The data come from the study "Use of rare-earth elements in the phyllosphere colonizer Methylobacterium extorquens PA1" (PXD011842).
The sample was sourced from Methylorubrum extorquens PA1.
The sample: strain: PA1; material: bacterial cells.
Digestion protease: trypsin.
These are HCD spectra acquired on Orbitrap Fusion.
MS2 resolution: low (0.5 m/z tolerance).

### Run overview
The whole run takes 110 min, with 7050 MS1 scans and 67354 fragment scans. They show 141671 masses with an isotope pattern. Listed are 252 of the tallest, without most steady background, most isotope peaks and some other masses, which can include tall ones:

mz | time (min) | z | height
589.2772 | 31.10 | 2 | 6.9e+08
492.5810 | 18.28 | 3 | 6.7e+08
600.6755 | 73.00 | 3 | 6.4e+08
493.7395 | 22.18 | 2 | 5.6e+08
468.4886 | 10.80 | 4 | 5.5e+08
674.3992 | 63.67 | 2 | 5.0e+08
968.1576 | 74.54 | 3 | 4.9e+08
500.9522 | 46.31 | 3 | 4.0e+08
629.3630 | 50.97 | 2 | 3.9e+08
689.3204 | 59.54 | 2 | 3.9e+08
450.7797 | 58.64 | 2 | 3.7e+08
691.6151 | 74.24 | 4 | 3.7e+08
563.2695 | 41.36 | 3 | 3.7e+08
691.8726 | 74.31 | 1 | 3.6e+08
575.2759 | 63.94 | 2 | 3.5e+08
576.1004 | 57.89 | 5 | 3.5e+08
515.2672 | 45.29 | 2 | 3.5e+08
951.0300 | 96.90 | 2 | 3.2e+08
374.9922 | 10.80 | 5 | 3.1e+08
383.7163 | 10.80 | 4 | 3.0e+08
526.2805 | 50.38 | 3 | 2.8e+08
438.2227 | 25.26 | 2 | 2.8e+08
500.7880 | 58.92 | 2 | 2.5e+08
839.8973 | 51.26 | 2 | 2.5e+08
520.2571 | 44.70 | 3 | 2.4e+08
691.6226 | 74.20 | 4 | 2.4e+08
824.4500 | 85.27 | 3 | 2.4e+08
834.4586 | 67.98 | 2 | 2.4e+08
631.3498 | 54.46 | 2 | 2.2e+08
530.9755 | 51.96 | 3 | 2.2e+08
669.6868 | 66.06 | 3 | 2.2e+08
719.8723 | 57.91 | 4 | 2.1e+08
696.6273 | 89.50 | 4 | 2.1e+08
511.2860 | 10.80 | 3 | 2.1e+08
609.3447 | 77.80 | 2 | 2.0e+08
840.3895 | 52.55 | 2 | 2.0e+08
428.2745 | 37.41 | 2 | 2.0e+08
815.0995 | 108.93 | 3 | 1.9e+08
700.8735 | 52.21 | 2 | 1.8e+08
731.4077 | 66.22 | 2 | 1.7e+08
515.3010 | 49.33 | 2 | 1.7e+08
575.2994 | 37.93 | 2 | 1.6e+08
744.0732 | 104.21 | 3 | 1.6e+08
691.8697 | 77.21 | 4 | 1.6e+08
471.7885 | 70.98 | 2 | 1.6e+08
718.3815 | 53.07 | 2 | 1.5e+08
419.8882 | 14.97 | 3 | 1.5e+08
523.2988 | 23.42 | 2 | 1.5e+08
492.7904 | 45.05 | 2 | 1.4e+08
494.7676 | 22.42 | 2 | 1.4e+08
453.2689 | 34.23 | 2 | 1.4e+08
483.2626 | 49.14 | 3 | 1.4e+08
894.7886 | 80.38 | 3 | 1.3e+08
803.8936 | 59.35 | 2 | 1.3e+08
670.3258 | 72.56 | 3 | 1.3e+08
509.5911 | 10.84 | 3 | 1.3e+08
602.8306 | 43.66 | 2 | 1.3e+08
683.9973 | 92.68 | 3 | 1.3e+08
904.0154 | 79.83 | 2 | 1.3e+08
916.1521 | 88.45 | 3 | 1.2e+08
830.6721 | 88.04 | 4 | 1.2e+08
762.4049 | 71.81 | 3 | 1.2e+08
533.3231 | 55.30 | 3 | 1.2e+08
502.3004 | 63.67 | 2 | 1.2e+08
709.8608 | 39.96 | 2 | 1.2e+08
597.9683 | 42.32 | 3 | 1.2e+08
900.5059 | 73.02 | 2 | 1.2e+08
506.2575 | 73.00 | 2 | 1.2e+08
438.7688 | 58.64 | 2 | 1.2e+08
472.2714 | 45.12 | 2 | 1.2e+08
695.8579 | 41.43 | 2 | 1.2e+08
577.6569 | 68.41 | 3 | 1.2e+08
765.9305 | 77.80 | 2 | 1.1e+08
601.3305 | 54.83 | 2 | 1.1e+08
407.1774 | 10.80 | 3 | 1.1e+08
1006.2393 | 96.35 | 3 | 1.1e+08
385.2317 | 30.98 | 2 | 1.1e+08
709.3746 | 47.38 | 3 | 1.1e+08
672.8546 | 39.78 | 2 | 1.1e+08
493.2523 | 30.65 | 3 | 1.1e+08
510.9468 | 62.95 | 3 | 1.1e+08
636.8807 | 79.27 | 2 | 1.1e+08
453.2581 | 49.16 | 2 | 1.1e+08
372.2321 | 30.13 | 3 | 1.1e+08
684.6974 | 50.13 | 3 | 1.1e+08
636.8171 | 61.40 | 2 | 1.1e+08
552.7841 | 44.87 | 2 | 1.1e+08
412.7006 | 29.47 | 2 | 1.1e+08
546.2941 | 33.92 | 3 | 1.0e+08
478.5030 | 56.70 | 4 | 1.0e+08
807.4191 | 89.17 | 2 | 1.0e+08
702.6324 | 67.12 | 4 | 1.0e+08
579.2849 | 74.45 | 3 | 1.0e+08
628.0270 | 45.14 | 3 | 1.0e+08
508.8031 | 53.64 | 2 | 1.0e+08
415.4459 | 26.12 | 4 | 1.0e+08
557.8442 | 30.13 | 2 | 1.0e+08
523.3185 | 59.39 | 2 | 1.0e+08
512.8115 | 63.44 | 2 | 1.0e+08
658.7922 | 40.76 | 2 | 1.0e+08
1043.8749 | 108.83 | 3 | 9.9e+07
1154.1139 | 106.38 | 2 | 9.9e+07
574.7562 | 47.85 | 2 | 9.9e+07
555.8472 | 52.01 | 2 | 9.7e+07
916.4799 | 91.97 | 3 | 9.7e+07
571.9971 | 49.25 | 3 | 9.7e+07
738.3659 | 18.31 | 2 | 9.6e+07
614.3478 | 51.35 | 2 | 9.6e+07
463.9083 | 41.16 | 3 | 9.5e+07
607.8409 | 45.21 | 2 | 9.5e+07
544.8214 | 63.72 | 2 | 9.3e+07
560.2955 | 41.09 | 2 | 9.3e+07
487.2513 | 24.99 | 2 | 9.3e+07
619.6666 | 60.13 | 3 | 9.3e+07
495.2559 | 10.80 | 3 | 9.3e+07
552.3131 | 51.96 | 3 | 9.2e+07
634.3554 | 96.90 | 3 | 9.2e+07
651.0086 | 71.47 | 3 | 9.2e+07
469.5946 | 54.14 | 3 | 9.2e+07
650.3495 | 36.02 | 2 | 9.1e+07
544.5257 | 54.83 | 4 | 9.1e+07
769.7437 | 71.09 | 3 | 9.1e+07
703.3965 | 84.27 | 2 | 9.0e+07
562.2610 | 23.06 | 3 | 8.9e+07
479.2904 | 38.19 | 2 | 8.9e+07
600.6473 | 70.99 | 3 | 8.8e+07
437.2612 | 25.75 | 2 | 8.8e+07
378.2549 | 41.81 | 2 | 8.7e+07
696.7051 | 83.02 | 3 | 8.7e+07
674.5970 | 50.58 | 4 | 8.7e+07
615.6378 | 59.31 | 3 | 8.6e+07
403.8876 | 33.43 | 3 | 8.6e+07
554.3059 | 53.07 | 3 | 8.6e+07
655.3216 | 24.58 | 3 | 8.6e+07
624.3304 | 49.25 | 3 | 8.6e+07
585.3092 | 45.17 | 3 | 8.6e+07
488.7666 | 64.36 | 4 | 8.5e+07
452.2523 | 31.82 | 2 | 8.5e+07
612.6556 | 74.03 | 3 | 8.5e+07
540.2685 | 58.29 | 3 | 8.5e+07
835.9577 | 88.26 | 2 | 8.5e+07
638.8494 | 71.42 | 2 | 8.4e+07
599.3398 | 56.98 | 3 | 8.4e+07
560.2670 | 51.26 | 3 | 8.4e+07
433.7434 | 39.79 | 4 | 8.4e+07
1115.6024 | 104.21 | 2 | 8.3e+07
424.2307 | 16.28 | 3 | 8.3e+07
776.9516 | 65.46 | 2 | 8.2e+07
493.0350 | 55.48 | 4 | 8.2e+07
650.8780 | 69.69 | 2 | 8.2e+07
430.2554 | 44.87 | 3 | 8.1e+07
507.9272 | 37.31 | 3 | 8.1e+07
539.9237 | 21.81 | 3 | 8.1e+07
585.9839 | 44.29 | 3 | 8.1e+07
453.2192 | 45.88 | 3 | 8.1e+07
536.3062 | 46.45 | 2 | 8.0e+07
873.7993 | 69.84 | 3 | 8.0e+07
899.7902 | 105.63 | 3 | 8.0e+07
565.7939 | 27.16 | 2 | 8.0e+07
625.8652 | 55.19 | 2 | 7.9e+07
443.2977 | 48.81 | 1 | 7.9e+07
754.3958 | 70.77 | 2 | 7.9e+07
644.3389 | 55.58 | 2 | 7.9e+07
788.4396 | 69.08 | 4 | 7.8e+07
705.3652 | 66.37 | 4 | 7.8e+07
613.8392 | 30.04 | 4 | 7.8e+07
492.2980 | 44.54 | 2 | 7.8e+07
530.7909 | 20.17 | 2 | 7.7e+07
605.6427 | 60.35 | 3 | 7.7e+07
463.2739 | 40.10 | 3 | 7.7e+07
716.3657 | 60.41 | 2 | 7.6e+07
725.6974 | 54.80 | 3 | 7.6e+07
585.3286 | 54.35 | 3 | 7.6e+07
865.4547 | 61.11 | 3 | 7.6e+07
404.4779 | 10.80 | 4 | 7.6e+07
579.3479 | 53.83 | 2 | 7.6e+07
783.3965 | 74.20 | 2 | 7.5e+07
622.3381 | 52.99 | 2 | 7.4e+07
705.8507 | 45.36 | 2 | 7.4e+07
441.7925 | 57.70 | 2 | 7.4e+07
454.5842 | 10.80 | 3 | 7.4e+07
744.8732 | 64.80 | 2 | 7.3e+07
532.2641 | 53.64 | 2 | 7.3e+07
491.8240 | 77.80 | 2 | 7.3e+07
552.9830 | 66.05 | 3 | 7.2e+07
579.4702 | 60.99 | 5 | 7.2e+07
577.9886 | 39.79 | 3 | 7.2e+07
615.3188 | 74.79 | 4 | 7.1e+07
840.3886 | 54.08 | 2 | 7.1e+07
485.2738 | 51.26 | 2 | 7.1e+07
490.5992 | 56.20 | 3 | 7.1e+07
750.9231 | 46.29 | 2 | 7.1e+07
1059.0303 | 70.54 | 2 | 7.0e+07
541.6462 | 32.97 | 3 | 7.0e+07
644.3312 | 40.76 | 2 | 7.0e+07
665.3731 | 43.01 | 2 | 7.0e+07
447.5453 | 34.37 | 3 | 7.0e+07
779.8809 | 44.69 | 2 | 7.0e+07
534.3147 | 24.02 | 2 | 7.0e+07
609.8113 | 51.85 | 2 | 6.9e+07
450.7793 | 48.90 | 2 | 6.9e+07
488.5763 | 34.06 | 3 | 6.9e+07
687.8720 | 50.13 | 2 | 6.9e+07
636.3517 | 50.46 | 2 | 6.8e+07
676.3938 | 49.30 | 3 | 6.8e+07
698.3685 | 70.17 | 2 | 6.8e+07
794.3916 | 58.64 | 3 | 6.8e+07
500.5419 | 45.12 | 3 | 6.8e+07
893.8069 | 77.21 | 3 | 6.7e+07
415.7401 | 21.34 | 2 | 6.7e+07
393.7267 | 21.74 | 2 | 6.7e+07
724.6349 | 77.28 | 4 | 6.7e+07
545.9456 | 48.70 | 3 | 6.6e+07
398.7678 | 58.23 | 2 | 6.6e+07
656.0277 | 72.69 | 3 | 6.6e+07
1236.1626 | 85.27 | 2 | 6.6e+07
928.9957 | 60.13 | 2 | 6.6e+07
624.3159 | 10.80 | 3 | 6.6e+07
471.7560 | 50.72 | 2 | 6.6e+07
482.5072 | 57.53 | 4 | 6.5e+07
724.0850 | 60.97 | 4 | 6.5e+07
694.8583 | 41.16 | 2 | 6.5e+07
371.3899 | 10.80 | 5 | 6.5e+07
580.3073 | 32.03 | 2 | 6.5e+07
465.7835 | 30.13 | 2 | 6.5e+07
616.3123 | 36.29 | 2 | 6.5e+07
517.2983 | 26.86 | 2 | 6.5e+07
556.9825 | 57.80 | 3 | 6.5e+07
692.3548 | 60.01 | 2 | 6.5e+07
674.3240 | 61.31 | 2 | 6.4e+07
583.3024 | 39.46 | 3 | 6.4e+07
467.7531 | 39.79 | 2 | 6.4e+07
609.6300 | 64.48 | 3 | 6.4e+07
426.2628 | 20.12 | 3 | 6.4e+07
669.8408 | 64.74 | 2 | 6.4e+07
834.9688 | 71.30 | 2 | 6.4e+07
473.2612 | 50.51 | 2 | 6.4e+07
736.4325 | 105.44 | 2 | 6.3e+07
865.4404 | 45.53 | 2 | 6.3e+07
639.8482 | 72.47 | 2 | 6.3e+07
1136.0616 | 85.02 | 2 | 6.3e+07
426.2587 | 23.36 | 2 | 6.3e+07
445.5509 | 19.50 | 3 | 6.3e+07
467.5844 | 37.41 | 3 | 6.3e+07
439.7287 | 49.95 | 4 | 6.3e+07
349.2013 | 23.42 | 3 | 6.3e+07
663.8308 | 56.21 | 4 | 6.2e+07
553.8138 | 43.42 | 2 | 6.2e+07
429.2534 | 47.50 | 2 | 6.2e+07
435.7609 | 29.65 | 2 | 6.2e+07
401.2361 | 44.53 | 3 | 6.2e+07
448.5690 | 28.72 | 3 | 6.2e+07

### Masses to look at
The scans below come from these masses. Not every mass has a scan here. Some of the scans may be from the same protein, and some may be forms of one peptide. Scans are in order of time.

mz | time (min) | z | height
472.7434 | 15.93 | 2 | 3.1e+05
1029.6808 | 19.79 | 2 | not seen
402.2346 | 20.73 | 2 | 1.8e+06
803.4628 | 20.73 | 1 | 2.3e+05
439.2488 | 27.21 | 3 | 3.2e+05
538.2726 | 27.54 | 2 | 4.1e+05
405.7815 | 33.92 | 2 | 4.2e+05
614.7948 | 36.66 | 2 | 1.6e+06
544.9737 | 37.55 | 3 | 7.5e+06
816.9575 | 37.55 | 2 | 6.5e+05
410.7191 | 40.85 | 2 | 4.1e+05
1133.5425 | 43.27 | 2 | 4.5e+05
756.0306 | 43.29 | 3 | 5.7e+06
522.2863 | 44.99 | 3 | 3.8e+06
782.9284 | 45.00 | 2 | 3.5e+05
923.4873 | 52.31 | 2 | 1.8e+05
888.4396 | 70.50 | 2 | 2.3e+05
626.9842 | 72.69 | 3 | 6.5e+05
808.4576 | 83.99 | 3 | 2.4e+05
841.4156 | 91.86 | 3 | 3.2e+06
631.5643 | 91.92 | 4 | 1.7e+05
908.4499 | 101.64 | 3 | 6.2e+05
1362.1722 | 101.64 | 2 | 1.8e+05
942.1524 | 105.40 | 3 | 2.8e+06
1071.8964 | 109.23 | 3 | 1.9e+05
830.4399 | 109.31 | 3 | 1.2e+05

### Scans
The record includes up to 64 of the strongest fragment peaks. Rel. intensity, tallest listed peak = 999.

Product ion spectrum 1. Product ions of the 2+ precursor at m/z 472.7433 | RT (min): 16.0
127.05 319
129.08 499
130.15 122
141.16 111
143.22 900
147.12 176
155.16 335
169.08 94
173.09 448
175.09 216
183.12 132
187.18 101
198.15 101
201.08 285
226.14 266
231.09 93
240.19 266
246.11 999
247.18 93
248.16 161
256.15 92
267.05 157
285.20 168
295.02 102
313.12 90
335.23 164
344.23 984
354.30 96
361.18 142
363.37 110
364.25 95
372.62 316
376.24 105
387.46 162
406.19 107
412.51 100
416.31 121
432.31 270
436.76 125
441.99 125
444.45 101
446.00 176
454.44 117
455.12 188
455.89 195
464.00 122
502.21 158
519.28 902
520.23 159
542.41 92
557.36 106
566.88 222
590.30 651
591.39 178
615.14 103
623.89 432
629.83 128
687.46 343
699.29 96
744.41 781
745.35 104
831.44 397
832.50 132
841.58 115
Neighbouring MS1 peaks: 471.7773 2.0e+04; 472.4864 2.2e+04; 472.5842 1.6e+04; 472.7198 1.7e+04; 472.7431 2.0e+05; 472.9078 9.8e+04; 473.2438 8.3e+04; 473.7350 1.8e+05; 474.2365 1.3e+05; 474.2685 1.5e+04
Proposed sequence: LSGPASADAR (99%)
Protein: Translocation/assembly module TamB (KEC54_15540, A0AAX3WBJ2, Methylorubrum extorquens)
Fragment assignments: a2 at 173.09 | y1 at 175.09 | b2-H2O at 183.12 | b2 at 201.08 | b3-H2O at 240.19 | y2 at 246.11 | y7++ at 344.23 | y3 at 361.18 | y8++ at 372.62 | y9++ at 416.31 | y4 at 432.31 | parent-H2O++ at 464.00 | y5 at 519.28 | y5 13C at 520.23 | y6 at 590.30 | y6 13C at 591.39 | y7 at 687.46 | b8 at 699.29 | y8 at 744.41 | y8 13C at 745.35 | y9 at 831.44 | y9 13C at 832.50

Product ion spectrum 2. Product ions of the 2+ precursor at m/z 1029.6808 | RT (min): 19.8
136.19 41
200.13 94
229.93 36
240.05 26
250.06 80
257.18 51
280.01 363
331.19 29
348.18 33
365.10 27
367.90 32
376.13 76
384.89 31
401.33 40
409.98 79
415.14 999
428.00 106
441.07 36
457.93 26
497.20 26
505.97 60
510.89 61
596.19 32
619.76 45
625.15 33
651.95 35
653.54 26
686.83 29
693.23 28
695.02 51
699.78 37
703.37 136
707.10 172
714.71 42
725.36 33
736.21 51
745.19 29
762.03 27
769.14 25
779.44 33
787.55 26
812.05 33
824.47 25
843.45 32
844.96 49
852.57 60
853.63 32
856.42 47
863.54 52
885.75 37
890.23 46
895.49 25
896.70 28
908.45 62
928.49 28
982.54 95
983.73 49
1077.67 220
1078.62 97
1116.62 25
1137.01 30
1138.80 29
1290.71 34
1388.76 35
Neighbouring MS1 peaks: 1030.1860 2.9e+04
Proposed sequence: no peptide assigned

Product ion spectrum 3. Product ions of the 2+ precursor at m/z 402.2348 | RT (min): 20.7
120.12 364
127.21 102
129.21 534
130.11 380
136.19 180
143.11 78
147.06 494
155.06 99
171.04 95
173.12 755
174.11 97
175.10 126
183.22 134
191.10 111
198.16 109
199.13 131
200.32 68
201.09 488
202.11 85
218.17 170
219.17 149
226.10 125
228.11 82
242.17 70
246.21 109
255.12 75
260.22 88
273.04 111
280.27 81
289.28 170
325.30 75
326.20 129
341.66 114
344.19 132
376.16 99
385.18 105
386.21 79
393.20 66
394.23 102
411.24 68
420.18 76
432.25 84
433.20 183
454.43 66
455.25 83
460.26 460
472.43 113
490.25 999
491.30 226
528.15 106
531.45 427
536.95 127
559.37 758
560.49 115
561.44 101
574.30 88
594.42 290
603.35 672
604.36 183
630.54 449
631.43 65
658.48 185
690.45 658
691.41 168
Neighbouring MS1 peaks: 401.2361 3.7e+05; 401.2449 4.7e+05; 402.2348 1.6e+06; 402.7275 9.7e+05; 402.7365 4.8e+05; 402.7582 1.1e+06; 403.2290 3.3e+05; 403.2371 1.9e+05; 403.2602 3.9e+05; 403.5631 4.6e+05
Proposed sequence: ISLGGSAAK (99%)
Protein: Uncharacterized protein (KEC54_22440, A0AAX3WF11, Methylorubrum extorquens)
Fragment assignments: y1 at 147.06 | a2 at 173.12 | b2 at 201.09 | y2 at 218.17 | y3 at 289.28 | y4 at 376.16 | parent-H2O++ at 393.20 | b5-NH3 at 411.24 | y5 at 433.20 | y6 at 490.25 | y6 13C at 491.30 | y7 at 603.35 | y7 13C at 604.36 | y8 at 690.45 | y8 13C at 691.41

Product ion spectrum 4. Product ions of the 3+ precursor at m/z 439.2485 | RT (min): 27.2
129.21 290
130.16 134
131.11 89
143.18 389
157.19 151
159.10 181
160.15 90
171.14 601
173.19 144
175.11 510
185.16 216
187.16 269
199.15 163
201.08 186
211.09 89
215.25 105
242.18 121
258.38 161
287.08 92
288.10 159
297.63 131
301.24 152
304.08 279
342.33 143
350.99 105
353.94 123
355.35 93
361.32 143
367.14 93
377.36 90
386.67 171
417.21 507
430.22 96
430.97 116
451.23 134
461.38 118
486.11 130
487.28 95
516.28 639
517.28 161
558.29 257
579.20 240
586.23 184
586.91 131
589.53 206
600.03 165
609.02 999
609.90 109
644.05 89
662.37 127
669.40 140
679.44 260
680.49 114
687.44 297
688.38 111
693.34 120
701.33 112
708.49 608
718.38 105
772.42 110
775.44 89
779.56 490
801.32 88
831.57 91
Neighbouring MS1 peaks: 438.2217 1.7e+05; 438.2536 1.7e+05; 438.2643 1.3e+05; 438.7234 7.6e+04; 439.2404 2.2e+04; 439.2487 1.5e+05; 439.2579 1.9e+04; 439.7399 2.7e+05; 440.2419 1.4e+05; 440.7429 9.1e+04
Proposed sequence: VTGRGDTIVIER (99%)
Protein: Translocation/assembly module TamB (KEC54_15540, A0AAX3WBJ2, Methylorubrum extorquens)
Fragment assignments: y1 at 175.11 | b2 at 201.08 | y2-NH3 at 287.08 | y2 at 304.08 | y3 at 417.21 | y4 at 516.28 | y4 13C at 517.28 | y10++ at 558.29 | b6 at 586.23 | y11++ at 609.02

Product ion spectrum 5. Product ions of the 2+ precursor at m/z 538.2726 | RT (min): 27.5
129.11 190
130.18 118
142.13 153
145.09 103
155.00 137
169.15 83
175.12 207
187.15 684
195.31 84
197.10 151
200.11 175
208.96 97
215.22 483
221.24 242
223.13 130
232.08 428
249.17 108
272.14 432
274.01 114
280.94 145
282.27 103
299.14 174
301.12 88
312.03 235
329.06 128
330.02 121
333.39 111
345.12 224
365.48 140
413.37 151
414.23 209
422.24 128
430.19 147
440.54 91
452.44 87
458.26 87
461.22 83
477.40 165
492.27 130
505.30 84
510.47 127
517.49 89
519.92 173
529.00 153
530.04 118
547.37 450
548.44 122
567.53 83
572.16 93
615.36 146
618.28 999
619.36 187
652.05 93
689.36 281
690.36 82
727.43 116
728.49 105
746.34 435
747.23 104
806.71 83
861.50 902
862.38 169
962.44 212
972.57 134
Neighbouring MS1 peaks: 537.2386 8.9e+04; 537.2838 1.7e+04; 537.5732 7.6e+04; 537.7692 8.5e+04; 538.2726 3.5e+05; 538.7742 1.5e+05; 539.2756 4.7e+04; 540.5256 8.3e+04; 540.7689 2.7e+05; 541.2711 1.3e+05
Proposed sequence: LTDGAASIDGR (99%)
Protein: Translocation/assembly module TamB (KEC54_15540, A0AAX3WBJ2, Methylorubrum extorquens)
Fragment assignments: y1 at 175.12 | a2 at 187.15 | b2-H2O at 197.10 | b2 at 215.22 | y2 at 232.08 | b5 at 458.26 | y5 at 547.37 | y5 13C at 548.44 | y6 at 618.28 | y6 13C at 619.36 | y7 at 689.36 | y7 13C at 690.36 | y8 at 746.34 | y8 13C at 747.23 | y9 at 861.50 | y9 13C at 862.38 | y10 at 962.44

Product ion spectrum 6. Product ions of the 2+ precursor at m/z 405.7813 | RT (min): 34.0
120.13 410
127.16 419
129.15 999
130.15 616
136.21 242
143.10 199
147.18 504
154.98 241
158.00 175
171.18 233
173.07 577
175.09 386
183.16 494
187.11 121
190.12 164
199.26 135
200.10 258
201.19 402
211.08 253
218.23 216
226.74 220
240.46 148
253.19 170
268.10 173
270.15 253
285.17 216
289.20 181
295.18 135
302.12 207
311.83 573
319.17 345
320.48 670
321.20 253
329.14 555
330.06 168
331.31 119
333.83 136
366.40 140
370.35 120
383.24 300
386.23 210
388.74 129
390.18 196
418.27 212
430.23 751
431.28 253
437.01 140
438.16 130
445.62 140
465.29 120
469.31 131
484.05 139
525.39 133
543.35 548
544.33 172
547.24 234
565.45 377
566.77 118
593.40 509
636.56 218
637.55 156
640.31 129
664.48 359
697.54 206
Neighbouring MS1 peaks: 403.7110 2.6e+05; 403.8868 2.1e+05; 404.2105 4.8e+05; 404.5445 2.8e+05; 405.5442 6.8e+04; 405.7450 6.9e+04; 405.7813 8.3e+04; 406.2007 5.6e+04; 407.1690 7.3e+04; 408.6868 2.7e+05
Proposed sequence: LRLPLAK (98%)
Protein: Indole-3-glycerol phosphate synthase (trpC, B7KUW0, Methylorubrum extorquens)
Fragment assignments: y1-H2O at 129.15 | y1 at 147.18 | y2-H2O at 200.10 | y2 at 218.23 | b2-NH3 at 253.19 | b2 at 270.15 | y3 at 331.31 | b3 at 383.24 | b5 at 593.40 | b6 at 664.48 | y6 at 697.54

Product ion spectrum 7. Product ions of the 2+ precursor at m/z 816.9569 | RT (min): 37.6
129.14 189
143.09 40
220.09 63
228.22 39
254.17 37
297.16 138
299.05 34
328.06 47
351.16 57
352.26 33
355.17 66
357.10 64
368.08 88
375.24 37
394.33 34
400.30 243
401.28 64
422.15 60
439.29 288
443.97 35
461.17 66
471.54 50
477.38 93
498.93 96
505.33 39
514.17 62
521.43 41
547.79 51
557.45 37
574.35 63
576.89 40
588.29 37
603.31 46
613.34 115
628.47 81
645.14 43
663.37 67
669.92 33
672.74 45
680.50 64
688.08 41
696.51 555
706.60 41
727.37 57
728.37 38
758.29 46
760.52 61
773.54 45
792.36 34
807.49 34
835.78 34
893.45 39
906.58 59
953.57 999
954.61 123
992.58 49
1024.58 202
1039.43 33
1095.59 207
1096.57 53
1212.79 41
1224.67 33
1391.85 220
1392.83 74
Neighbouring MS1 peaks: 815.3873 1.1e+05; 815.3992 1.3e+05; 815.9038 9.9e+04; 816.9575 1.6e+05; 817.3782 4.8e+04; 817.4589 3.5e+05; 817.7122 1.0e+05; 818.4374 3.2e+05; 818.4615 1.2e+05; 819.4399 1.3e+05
Proposed sequence: LKPAQAAPEVEVPAGR (99%)
Protein: Uncharacterized protein (KEC54_22440, A0AAX3WF11, Methylorubrum extorquens)
Fragment assignments: y4 at 400.30 | y4 13C at 401.28 | y9++ at 477.38 | b5-NH3 at 521.43 | y6 at 628.47 | b7-NH3 at 663.37 | b7 at 680.50 | y14++ at 696.51 | y7 at 727.37 | b9 at 906.58 | y9 at 953.57 | y9 13C at 954.61 | y10 at 1024.58 | y11 at 1095.59 | y11 13C at 1096.57 | y14 at 1391.85 | y14 13C at 1392.83

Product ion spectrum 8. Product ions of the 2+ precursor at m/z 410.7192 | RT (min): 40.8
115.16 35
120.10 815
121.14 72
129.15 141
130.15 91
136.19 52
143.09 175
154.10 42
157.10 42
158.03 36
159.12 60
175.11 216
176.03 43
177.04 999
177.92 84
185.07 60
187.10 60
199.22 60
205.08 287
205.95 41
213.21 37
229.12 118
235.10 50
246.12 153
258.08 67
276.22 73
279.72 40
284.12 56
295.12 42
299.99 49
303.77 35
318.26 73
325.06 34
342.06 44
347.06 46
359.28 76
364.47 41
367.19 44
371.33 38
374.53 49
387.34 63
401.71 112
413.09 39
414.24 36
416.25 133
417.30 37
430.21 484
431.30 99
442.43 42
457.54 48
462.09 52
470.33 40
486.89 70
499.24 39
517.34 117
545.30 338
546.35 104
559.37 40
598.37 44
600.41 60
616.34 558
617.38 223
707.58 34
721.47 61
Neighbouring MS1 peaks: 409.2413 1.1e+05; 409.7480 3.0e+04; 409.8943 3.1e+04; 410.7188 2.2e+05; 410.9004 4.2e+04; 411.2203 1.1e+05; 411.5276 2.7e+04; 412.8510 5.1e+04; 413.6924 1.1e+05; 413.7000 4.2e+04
Proposed sequence: GFADAIAR (99%)
Protein: Indole-3-glycerol phosphate synthase (trpC, B7KUW0, Methylorubrum extorquens)
Fragment assignments: imm F at 120.10 | y1-H2O at 157.10 | y1 at 175.11 | a2 at 177.04 | b2-H2O at 187.10 | b2 at 205.08 | y2-NH3 at 229.12 | y2 at 246.12 | b3-H2O at 258.08 | b3 at 276.22 | y3 at 359.28 | parent-H2O++ at 401.71 | y4 at 430.21 | y4 13C at 431.30 | y5 at 545.30 | y5 13C at 546.35 | y6-H2O at 598.37 | y6 at 616.34 | y6 13C at 617.38

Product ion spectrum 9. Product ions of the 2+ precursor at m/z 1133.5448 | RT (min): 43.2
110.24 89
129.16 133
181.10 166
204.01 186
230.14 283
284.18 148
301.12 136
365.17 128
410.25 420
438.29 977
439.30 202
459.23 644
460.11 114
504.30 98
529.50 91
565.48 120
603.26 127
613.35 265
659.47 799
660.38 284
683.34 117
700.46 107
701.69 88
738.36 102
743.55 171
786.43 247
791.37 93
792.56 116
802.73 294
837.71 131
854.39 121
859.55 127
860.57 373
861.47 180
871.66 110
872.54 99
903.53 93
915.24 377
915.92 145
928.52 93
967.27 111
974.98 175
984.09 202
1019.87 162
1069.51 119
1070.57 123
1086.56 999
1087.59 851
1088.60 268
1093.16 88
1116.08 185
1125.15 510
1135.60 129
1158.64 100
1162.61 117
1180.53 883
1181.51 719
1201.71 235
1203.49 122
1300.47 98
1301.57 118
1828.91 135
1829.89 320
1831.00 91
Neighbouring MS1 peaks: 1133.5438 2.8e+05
Proposed sequence: TQAHPTTGATVDPEC(cam)PVSLER (99%)
Protein: Uncharacterized protein (KEC54_22440, A0AAX3WF11, Methylorubrum extorquens)
Fragment assignments: imm H at 110.24 | b2 at 230.14 | b3-NH3 at 284.18 | b3 at 301.12 | a4 at 410.25 | b4 at 438.29 | b4 13C at 439.30 | y4 at 504.30 | y5 at 603.26 | y6-NH3 at 683.34 | y6 at 700.46 | y7 at 860.57 | y7 13C at 861.47 | y17++ at 915.24 | y9-NH3 at 1069.51 | y9 at 1086.56 | y9 13C at 1087.59 | b12-H2O at 1162.61 | b12 at 1180.53 | b12 13C at 1181.51 | y10 at 1201.71 | y11 at 1300.47 | y17 at 1828.91

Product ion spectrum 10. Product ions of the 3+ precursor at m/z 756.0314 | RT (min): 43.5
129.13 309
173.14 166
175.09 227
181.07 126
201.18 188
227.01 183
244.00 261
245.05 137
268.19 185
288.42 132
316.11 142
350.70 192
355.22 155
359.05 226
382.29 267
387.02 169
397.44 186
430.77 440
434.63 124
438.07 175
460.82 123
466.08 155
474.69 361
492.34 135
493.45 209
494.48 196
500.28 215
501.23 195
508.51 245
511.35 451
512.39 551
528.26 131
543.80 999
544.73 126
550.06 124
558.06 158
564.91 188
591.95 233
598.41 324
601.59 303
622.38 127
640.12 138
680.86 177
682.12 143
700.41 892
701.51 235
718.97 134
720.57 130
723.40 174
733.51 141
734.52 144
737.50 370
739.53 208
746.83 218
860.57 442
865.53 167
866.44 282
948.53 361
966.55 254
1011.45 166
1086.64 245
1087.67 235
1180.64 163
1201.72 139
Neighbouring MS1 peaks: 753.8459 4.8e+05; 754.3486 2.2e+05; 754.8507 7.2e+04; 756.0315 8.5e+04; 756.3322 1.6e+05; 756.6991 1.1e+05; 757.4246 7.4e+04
The same neutral mass as scan 9, in a different charge state and at about the same time. Shared peaks include that scan's b12, y6, y7, y9 and y10.
Proposed sequence: TQAHPTTGATVDPEC(cam)PVSLER (99%)
Protein: Uncharacterized protein (KEC54_22440, A0AAX3WF11, Methylorubrum extorquens)
Fragment assignments: y1 at 175.09 | b5++ at 268.19 | y7++ at 430.77 | y9++ at 543.80 | y10++ at 601.59 | y6 at 700.41 | y7 at 860.57 | b9 at 865.53 | y16++ at 866.44 | b10-H2O at 948.53 | b10 at 966.55 | y9 at 1086.64 | b12 at 1180.64 | y10 at 1201.72

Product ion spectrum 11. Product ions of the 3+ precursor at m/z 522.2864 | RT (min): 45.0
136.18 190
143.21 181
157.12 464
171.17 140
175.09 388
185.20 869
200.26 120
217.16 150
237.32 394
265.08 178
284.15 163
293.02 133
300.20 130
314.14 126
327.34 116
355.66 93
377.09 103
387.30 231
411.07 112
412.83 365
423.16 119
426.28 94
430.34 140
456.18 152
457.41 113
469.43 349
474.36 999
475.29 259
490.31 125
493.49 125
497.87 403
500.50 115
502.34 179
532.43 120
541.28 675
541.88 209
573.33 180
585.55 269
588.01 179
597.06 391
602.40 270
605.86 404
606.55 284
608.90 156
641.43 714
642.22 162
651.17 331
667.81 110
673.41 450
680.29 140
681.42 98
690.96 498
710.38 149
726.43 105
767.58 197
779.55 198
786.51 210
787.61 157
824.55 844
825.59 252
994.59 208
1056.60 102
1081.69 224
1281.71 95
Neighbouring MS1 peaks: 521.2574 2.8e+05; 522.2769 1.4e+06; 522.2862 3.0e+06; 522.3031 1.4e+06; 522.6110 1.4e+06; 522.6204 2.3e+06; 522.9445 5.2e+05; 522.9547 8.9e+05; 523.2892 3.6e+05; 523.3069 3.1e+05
Proposed sequence: IAVAESGIGGHADVLR (99%)
Protein: Indole-3-glycerol phosphate synthase (trpC, B7KUW0, Methylorubrum extorquens)
Fragment assignments: a2 or y1-H2O at 157.12 | y1 at 175.09 | b2 at 185.20 | b3 at 284.15 | a4 at 327.34 | y3 at 387.30 | y8++ at 412.83 | y9++ at 469.43 | y10++ at 497.87 | y4 at 502.34 | b12++ or y11-H2O++ at 532.43 | y11++ at 541.28 | y5 at 573.33 | y12-H2O++ at 597.06 | y12++ at 605.86 | y13++ at 641.43 | y14++ at 690.96 | y6 at 710.38 | y15++ at 726.43 | y7 at 767.58 | y8 at 824.55 | y8 13C at 825.59 | y10 at 994.59 | y11 at 1081.69 | y13 at 1281.71

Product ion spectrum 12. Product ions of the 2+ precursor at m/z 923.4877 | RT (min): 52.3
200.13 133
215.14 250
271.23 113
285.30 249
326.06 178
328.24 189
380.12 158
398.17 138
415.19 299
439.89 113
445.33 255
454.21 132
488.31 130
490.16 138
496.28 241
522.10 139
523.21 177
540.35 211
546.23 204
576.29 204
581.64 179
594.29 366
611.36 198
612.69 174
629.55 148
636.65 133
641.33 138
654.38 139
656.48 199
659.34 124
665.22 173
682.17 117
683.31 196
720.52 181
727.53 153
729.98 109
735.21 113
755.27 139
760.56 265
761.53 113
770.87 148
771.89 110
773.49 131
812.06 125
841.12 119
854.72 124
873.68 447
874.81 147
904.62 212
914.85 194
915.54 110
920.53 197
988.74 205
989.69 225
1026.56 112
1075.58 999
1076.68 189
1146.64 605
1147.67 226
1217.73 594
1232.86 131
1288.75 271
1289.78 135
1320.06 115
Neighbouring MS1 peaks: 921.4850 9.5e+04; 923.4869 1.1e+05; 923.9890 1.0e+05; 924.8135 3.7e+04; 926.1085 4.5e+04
Proposed sequence: LTANGTAAASDITLTAQAR (99%)
Protein: Translocation/assembly module TamB (KEC54_15540, A0AAX3WBJ2, Methylorubrum extorquens)
Fragment assignments: b2 at 215.14 | y4 at 445.33 | b6-H2O at 540.35 | y5 at 546.23 | b7-H2O at 611.36 | b7 at 629.55 | y6 at 659.34 | b8-NH3 at 683.31 | y7 at 760.56 | y7 13C at 761.53 | y8 at 873.68 | y8 13C at 874.81 | parent-H2O++ at 914.85 | y9 at 988.74 | y10 at 1075.58 | y10 13C at 1076.68 | y11 at 1146.64 | y11 13C at 1147.67 | y12 at 1217.73 | y13 at 1288.75 | y13 13C at 1289.78

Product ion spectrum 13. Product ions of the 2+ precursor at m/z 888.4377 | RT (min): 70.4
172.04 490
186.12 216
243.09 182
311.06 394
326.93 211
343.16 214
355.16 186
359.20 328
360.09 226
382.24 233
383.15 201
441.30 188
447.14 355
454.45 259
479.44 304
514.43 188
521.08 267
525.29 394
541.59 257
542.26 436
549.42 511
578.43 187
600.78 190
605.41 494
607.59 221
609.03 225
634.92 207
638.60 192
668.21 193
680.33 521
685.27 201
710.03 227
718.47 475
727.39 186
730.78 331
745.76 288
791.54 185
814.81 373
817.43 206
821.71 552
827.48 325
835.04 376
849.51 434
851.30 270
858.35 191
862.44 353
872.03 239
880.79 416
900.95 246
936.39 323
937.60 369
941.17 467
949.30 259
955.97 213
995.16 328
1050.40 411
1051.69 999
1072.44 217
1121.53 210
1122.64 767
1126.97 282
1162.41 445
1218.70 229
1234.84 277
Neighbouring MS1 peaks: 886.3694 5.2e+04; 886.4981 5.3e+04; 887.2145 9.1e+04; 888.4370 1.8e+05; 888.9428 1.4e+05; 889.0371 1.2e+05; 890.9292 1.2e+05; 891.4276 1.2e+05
Proposed sequence: GNLDAALANSMLSASGQR (99%)
Protein: Translocation/assembly module TamB (KEC54_15540, A0AAX3WBJ2, Methylorubrum extorquens)
Fragment assignments: b2 at 172.04 | y3-NH3 at 343.16 | b4-H2O at 382.24 | y4 at 447.14 | b6-NH3 at 525.29 | b6 at 542.26 | y6 at 605.41 | y7 at 718.47 | y8 at 849.51 | y9 at 936.39 | y10 at 1050.40 | y11 at 1121.53 | y12 at 1234.84

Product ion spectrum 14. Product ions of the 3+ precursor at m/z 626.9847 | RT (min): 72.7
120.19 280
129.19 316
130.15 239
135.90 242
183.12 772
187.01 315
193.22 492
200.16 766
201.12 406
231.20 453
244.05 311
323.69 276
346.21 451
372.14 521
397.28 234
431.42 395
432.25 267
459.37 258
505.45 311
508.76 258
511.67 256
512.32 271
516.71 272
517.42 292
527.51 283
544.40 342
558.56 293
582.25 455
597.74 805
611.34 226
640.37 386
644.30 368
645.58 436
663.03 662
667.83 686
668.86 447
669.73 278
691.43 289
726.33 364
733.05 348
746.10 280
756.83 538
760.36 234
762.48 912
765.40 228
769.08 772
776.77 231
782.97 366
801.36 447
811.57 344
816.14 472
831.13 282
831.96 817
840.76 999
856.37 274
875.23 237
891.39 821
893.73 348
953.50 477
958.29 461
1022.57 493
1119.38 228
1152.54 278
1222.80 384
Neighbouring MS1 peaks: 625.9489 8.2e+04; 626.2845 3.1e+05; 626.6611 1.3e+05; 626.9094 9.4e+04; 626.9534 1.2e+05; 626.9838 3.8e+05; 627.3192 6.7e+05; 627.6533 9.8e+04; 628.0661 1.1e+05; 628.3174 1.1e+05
Proposed sequence: AQDTEIAQMEAFLQRK (99%)
Protein: DUF305 domain-containing protein (BK022_02260, A0A1S1P9T7, Methylorubrum extorquens)
Fragment assignments: imm F at 120.19 | b2-NH3 at 183.12 | b2 at 200.16 | y5++ at 346.21 | y3 at 431.42 | y8++ at 511.67 | y4 at 544.40 | y10++ at 611.34 | y11++ at 667.83 | y5 at 691.43 | y6 at 762.48 | y13++ at 782.97 | y14++ at 840.76 | y7 at 891.39 | y8 at 1022.57

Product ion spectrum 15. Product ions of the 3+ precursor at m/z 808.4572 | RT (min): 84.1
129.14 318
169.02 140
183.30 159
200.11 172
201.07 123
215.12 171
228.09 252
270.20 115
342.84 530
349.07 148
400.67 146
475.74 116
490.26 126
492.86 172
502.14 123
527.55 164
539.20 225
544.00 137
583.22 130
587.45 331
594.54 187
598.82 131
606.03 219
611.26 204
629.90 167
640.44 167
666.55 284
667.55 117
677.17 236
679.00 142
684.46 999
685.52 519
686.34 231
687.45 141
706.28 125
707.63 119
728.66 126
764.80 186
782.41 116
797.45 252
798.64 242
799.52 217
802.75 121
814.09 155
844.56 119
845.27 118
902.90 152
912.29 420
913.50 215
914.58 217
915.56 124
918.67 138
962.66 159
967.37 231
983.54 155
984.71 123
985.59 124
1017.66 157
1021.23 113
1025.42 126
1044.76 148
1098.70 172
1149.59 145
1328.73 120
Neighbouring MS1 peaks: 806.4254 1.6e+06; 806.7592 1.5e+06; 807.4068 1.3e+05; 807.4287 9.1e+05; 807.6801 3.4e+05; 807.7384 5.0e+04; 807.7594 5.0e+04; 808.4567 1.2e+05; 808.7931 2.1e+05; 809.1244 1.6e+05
Proposed sequence: VKYVIGPDGSPLTIADLPPITTR (90%)
Protein: DUF1153 domain-containing protein (BK022_26290, A0A1S1NZQ3, Methylorubrum extorquens)
Fragment assignments: a2 at 200.11 | b2 at 228.09 | y6++ at 342.84 | y4 or b4 at 490.26 | y5 at 587.45 | y6 at 684.46 | y6 13C at 685.52 | y7 at 797.45 | parent-H2O+++ at 802.75 | b16++ at 814.09 | y8 at 912.29 | y19++ or b19++ at 967.37 | y9 at 983.54 | y9 13C at 984.71 | y21++ at 1098.70

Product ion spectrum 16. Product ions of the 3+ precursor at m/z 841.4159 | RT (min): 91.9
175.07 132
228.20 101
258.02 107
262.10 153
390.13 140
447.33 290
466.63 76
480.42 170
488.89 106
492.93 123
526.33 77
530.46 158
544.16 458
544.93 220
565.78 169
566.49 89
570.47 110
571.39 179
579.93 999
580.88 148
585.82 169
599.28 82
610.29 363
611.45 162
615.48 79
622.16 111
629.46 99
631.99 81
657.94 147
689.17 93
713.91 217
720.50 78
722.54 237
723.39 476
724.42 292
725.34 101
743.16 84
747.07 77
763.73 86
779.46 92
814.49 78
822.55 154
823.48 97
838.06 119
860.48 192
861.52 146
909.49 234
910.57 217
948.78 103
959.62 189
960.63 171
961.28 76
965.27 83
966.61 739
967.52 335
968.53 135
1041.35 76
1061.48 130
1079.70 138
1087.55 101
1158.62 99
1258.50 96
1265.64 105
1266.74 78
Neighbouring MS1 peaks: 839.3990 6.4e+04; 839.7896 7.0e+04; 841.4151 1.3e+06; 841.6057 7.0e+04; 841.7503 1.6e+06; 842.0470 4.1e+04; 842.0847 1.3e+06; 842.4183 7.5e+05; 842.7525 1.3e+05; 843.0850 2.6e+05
Proposed sequence: AC(cam)ERDDLVQAVGEIGSVIYGQSR (99%)
Protein: Uncharacterized protein (KEC54_22440, A0AAX3WF11, Methylorubrum extorquens)
Fragment assignments: y1 at 175.07 | y2 at 262.10 | y3 at 390.13 | y4 at 447.33 | b8++ at 480.42 | b9++ at 544.16 | b10++ at 579.93 | y5 at 610.29 | y5 13C at 611.45 | b5-NH3 at 615.48 | b11++ at 629.46 | b12++ at 657.94 | b13++ at 722.54 | y6 at 723.39 | y6 13C at 724.42 | y7 at 822.55 | y7 13C at 823.48 | b7 at 860.48 | y8 at 909.49 | b8 at 959.62 | y9 at 966.61 | y9 13C at 967.52 | y10 at 1079.70 | b9 at 1087.55 | b10 at 1158.62 | y12 at 1265.64 | y12 13C at 1266.74

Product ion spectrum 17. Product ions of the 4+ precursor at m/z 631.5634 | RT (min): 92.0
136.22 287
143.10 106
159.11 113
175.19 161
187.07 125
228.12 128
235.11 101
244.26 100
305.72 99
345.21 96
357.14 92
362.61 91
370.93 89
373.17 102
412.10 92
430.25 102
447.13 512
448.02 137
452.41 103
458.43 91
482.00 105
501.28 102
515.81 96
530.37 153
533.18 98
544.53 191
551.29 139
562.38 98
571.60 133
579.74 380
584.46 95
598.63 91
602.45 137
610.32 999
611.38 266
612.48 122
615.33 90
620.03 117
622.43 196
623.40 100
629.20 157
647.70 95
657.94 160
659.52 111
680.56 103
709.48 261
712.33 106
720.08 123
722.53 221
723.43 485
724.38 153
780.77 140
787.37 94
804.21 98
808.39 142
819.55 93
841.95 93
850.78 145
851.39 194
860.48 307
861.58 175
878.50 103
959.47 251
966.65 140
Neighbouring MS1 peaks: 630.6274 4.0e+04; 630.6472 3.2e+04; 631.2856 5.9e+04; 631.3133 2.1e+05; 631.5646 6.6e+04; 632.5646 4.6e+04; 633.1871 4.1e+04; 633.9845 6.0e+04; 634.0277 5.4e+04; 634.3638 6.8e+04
Proposed sequence: AC(cam)ERDDLVQAVGEIGSVIYGQSR isolated at M+1 (99%)
Protein: Uncharacterized protein (KEC54_22440, A0AAX3WF11, Methylorubrum extorquens)
Fragment assignments: imm Y at 136.22 | y1 at 175.19 | y5++ at 305.72 | y4-NH3 at 430.25 | y4 at 447.13 | y4 13C at 448.02 | b9++ at 544.53 | b10++ at 579.74 | y5 at 610.32 | y5 13C at 611.38 | b12++ at 657.94 | b13++ at 722.53 | y6 at 723.43 | y6 13C at 724.38 | b7 at 860.48 | b7 13C at 861.58 | b8 at 959.47 | y9 at 966.65

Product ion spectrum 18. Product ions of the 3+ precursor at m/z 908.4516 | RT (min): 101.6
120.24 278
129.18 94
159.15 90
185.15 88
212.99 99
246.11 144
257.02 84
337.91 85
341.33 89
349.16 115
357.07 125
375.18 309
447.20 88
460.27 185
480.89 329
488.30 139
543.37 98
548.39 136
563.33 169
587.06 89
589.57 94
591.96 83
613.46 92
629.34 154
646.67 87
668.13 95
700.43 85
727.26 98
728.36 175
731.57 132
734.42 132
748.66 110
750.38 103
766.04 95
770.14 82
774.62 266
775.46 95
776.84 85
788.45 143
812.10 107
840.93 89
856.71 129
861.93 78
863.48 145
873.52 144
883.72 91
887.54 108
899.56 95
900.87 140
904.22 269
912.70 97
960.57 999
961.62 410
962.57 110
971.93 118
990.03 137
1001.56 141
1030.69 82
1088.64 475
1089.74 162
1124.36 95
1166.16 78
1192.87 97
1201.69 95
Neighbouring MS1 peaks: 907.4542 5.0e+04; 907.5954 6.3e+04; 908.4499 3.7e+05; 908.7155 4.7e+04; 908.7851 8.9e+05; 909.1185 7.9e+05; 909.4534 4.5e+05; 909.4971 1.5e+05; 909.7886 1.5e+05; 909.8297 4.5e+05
Proposed sequence: GGATC(cam)LSVLTDTPSFQGAPDFLIEAR (90%)
Protein: Indole-3-glycerol phosphate synthase (trpC, B7KUW0, Methylorubrum extorquens)
Fragment assignments: imm F at 120.24 | y2 at 246.11 | y3 at 375.18 | b5 at 447.20 | y8++ or b10++ at 480.89 | y4 at 488.30 | b8-H2O at 728.36 | y14++ at 774.62 | y7 at 863.48 | b18-H2O++ or y16-H2O++ at 873.52 | y8 at 960.57 | y8 13C at 961.62 | y10 at 1088.64 | y10 13C at 1089.74 | b23-H2O++ at 1166.16

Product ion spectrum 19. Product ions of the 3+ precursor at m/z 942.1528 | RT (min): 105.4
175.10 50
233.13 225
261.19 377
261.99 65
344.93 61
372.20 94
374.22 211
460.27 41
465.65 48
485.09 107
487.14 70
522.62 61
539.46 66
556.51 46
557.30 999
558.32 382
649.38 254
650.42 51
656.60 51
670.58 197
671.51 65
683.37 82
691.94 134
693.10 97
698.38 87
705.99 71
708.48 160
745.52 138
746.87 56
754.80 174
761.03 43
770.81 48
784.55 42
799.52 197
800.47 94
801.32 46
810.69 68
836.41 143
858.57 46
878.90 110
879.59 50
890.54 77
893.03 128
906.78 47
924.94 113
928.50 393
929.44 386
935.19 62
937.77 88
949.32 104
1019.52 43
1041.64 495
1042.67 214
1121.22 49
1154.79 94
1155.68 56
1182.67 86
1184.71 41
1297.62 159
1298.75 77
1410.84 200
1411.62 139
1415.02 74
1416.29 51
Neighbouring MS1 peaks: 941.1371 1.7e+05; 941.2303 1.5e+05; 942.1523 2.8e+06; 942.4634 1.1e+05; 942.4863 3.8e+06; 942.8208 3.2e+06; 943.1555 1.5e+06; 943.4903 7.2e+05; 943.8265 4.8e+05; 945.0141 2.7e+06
Proposed sequence: LGEVYRADDYDLPYILEEIPALTR (99%)
Protein: Uncharacterized protein (KEC54_22440, A0AAX3WF11, Methylorubrum extorquens)
Fragment assignments: y1 at 175.10 | y3-NH3 at 372.20 | y4 at 460.27 | y5-H2O at 539.46 | y5 at 557.30 | y5 13C at 558.32 | b11++ at 649.38 | y6 at 670.58 | y6 13C at 671.51 | b12++ at 705.99 | b13-H2O++ at 745.52 | b13++ at 754.80 | y7 at 799.52 | y7 13C at 800.47 | y8 at 928.50 | b16++ at 949.32 | b9 at 1019.52 | y9 at 1041.64 | y9 13C at 1042.67 | y10 at 1154.79 | y10 13C at 1155.68 | b10 at 1182.67 | b11 at 1297.62 | b11 13C at 1298.75 | b12 at 1410.84 | y12 at 1415.02

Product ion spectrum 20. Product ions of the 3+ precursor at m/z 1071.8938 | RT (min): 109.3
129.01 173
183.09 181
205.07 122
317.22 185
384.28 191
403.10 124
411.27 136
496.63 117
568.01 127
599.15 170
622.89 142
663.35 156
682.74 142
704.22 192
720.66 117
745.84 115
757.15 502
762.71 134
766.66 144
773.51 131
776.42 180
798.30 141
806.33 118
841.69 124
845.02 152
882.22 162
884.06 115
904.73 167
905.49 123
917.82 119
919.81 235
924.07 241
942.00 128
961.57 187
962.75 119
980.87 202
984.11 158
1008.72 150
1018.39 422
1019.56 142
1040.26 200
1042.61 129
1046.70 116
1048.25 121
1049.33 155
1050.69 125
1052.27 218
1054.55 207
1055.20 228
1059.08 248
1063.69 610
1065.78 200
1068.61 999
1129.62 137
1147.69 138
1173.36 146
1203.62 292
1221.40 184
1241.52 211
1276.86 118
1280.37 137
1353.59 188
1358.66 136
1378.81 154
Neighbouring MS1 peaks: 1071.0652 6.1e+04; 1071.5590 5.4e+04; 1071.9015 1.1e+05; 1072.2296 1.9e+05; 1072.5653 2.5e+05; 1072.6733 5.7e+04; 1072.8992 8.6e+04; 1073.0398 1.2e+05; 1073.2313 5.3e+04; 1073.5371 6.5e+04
Proposed sequence: AAAGLSAFQALQLAQAVAQLSGGAGGPDVFEAAR (60%)
Protein: Translocation/assembly module TamB (KEC54_15540, A0AAX3WBJ2, Methylorubrum extorquens), if the peptide is right
Fragment assignments: y3 at 317.22 | b5 at 384.28 | b16++ at 757.15 | y16++ at 766.66 | y9 at 961.57 | y10 at 1018.39 | y10 13C at 1019.56 | b12 at 1129.62 | y13 at 1203.62

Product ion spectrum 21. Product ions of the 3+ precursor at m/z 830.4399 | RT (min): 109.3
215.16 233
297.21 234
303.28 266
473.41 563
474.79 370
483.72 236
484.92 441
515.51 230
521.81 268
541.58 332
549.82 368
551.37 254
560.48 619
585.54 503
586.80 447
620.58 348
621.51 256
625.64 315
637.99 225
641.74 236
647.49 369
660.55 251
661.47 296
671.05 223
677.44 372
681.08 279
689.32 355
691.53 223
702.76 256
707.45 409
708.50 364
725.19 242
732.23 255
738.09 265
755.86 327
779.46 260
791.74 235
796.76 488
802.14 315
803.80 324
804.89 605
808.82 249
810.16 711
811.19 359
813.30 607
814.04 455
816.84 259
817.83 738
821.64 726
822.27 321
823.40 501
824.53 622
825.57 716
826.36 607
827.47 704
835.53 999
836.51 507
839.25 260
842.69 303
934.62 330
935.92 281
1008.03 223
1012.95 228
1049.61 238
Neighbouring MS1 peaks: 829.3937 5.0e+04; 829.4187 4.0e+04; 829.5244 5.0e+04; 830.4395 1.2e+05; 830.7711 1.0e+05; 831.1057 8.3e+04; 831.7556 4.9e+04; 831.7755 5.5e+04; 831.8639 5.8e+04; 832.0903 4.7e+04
Proposed sequence: IGQNTLAGTLEAALSDVGAFSGIAGR (90%)
Protein: Translocation/assembly module TamB (KEC54_15540, A0AAX3WBJ2, Methylorubrum extorquens)
Fragment assignments: y2-NH3 at 215.16 | y3 at 303.28 | y5 at 473.41 | y6 at 560.48 | y13++ at 625.64 | b14++ at 677.44 | y7 at 707.45 | y17++ at 817.83 | parent-H2O+++ at 824.53 | y9 at 835.53 | y9 13C at 836.51 | y10 at 934.62 | y11 at 1049.61

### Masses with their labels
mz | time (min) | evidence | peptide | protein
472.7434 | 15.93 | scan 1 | LSGPASADAR | Translocation/assembly module TamB (A0AAX3WBJ2)
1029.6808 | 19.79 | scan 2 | unassigned | -
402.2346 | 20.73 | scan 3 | ISLGGSAAK | Uncharacterized protein (A0AAX3WF11)
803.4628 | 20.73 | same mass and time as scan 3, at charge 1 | ISLGGSAAK | Uncharacterized protein (A0AAX3WF11)
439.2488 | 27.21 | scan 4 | VTGRGDTIVIER | Translocation/assembly module TamB (A0AAX3WBJ2)
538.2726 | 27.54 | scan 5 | LTDGAASIDGR | Translocation/assembly module TamB (A0AAX3WBJ2)
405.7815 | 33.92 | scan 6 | LRLPLAK | trpC
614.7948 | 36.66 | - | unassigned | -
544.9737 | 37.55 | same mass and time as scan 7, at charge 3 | LKPAQAAPEVEVPAGR | Uncharacterized protein (A0AAX3WF11)
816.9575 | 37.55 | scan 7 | LKPAQAAPEVEVPAGR | Uncharacterized protein (A0AAX3WF11)
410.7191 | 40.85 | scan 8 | GFADAIAR | trpC
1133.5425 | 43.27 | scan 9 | TQAHPTTGATVDPEC(cam)PVSLER | Uncharacterized protein (A0AAX3WF11)
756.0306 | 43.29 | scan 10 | TQAHPTTGATVDPEC(cam)PVSLER | Uncharacterized protein (A0AAX3WF11)
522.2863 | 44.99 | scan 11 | IAVAESGIGGHADVLR | trpC
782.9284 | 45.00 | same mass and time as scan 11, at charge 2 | IAVAESGIGGHADVLR | trpC
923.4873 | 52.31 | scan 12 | LTANGTAAASDITLTAQAR | Translocation/assembly module TamB (A0AAX3WBJ2)
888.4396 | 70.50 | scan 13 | GNLDAALANSMLSASGQR | Translocation/assembly module TamB (A0AAX3WBJ2)
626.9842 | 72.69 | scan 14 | AQDTEIAQMEAFLQRK | DUF305 domain-containing protein (A0A1S1P9T7)
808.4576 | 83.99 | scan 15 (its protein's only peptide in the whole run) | VKYVIGPDGSPLTIADLPPITTR | DUF1153 domain-containing protein (A0A1S1NZQ3) (rests on one peptide)
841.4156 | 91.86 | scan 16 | AC(cam)ERDDLVQAVGEIGSVIYGQSR | Uncharacterized protein (A0AAX3WF11)
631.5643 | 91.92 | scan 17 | AC(cam)ERDDLVQAVGEIGSVIYGQSR isolated at M+1 | Uncharacterized protein (A0AAX3WF11)
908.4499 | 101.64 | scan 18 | GGATC(cam)LSVLTDTPSFQGAPDFLIEAR | trpC
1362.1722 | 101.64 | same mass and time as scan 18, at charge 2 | GGATC(cam)LSVLTDTPSFQGAPDFLIEAR | trpC
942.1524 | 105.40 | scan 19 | LGEVYRADDYDLPYILEEIPALTR | Uncharacterized protein (A0AAX3WF11)
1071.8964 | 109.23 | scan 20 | AAAGLSAFQALQLAQAVAQLSGGAGGPDVFEAAR (uncertain) | Translocation/assembly module TamB (A0AAX3WBJ2), if the peptide is right
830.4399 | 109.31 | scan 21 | IGQNTLAGTLEAALSDVGAFSGIAGR | Translocation/assembly module TamB (A0AAX3WBJ2)

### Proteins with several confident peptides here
- Scans 1, 4, 5, 12, 13 and 21: 6 peptides of Translocation/assembly module TamB (KEC54_15540, A0AAX3WBJ2, Methylorubrum extorquens). These scans cover residues 496-521, 624-633, 827-845, 988-998, 1027-1044 and 1091-1102 of its 1463 residues. Scan 20 may belong here too.
- Scans 3, 7, 9, 10, 16, 17 and 19: 5 peptides of Uncharacterized protein (KEC54_22440, A0AAX3WF11, Methylorubrum extorquens). These scans cover residues 2-46, 69-107 and 121-129 of its 134 residues.
- Scans 6, 8, 11 and 18: 4 peptides of Indole-3-glycerol phosphate synthase (trpC, B7KUW0, Methylorubrum extorquens). These scans cover residues 39-45, 58-65, 104-129 and 235-250 of its 285 residues.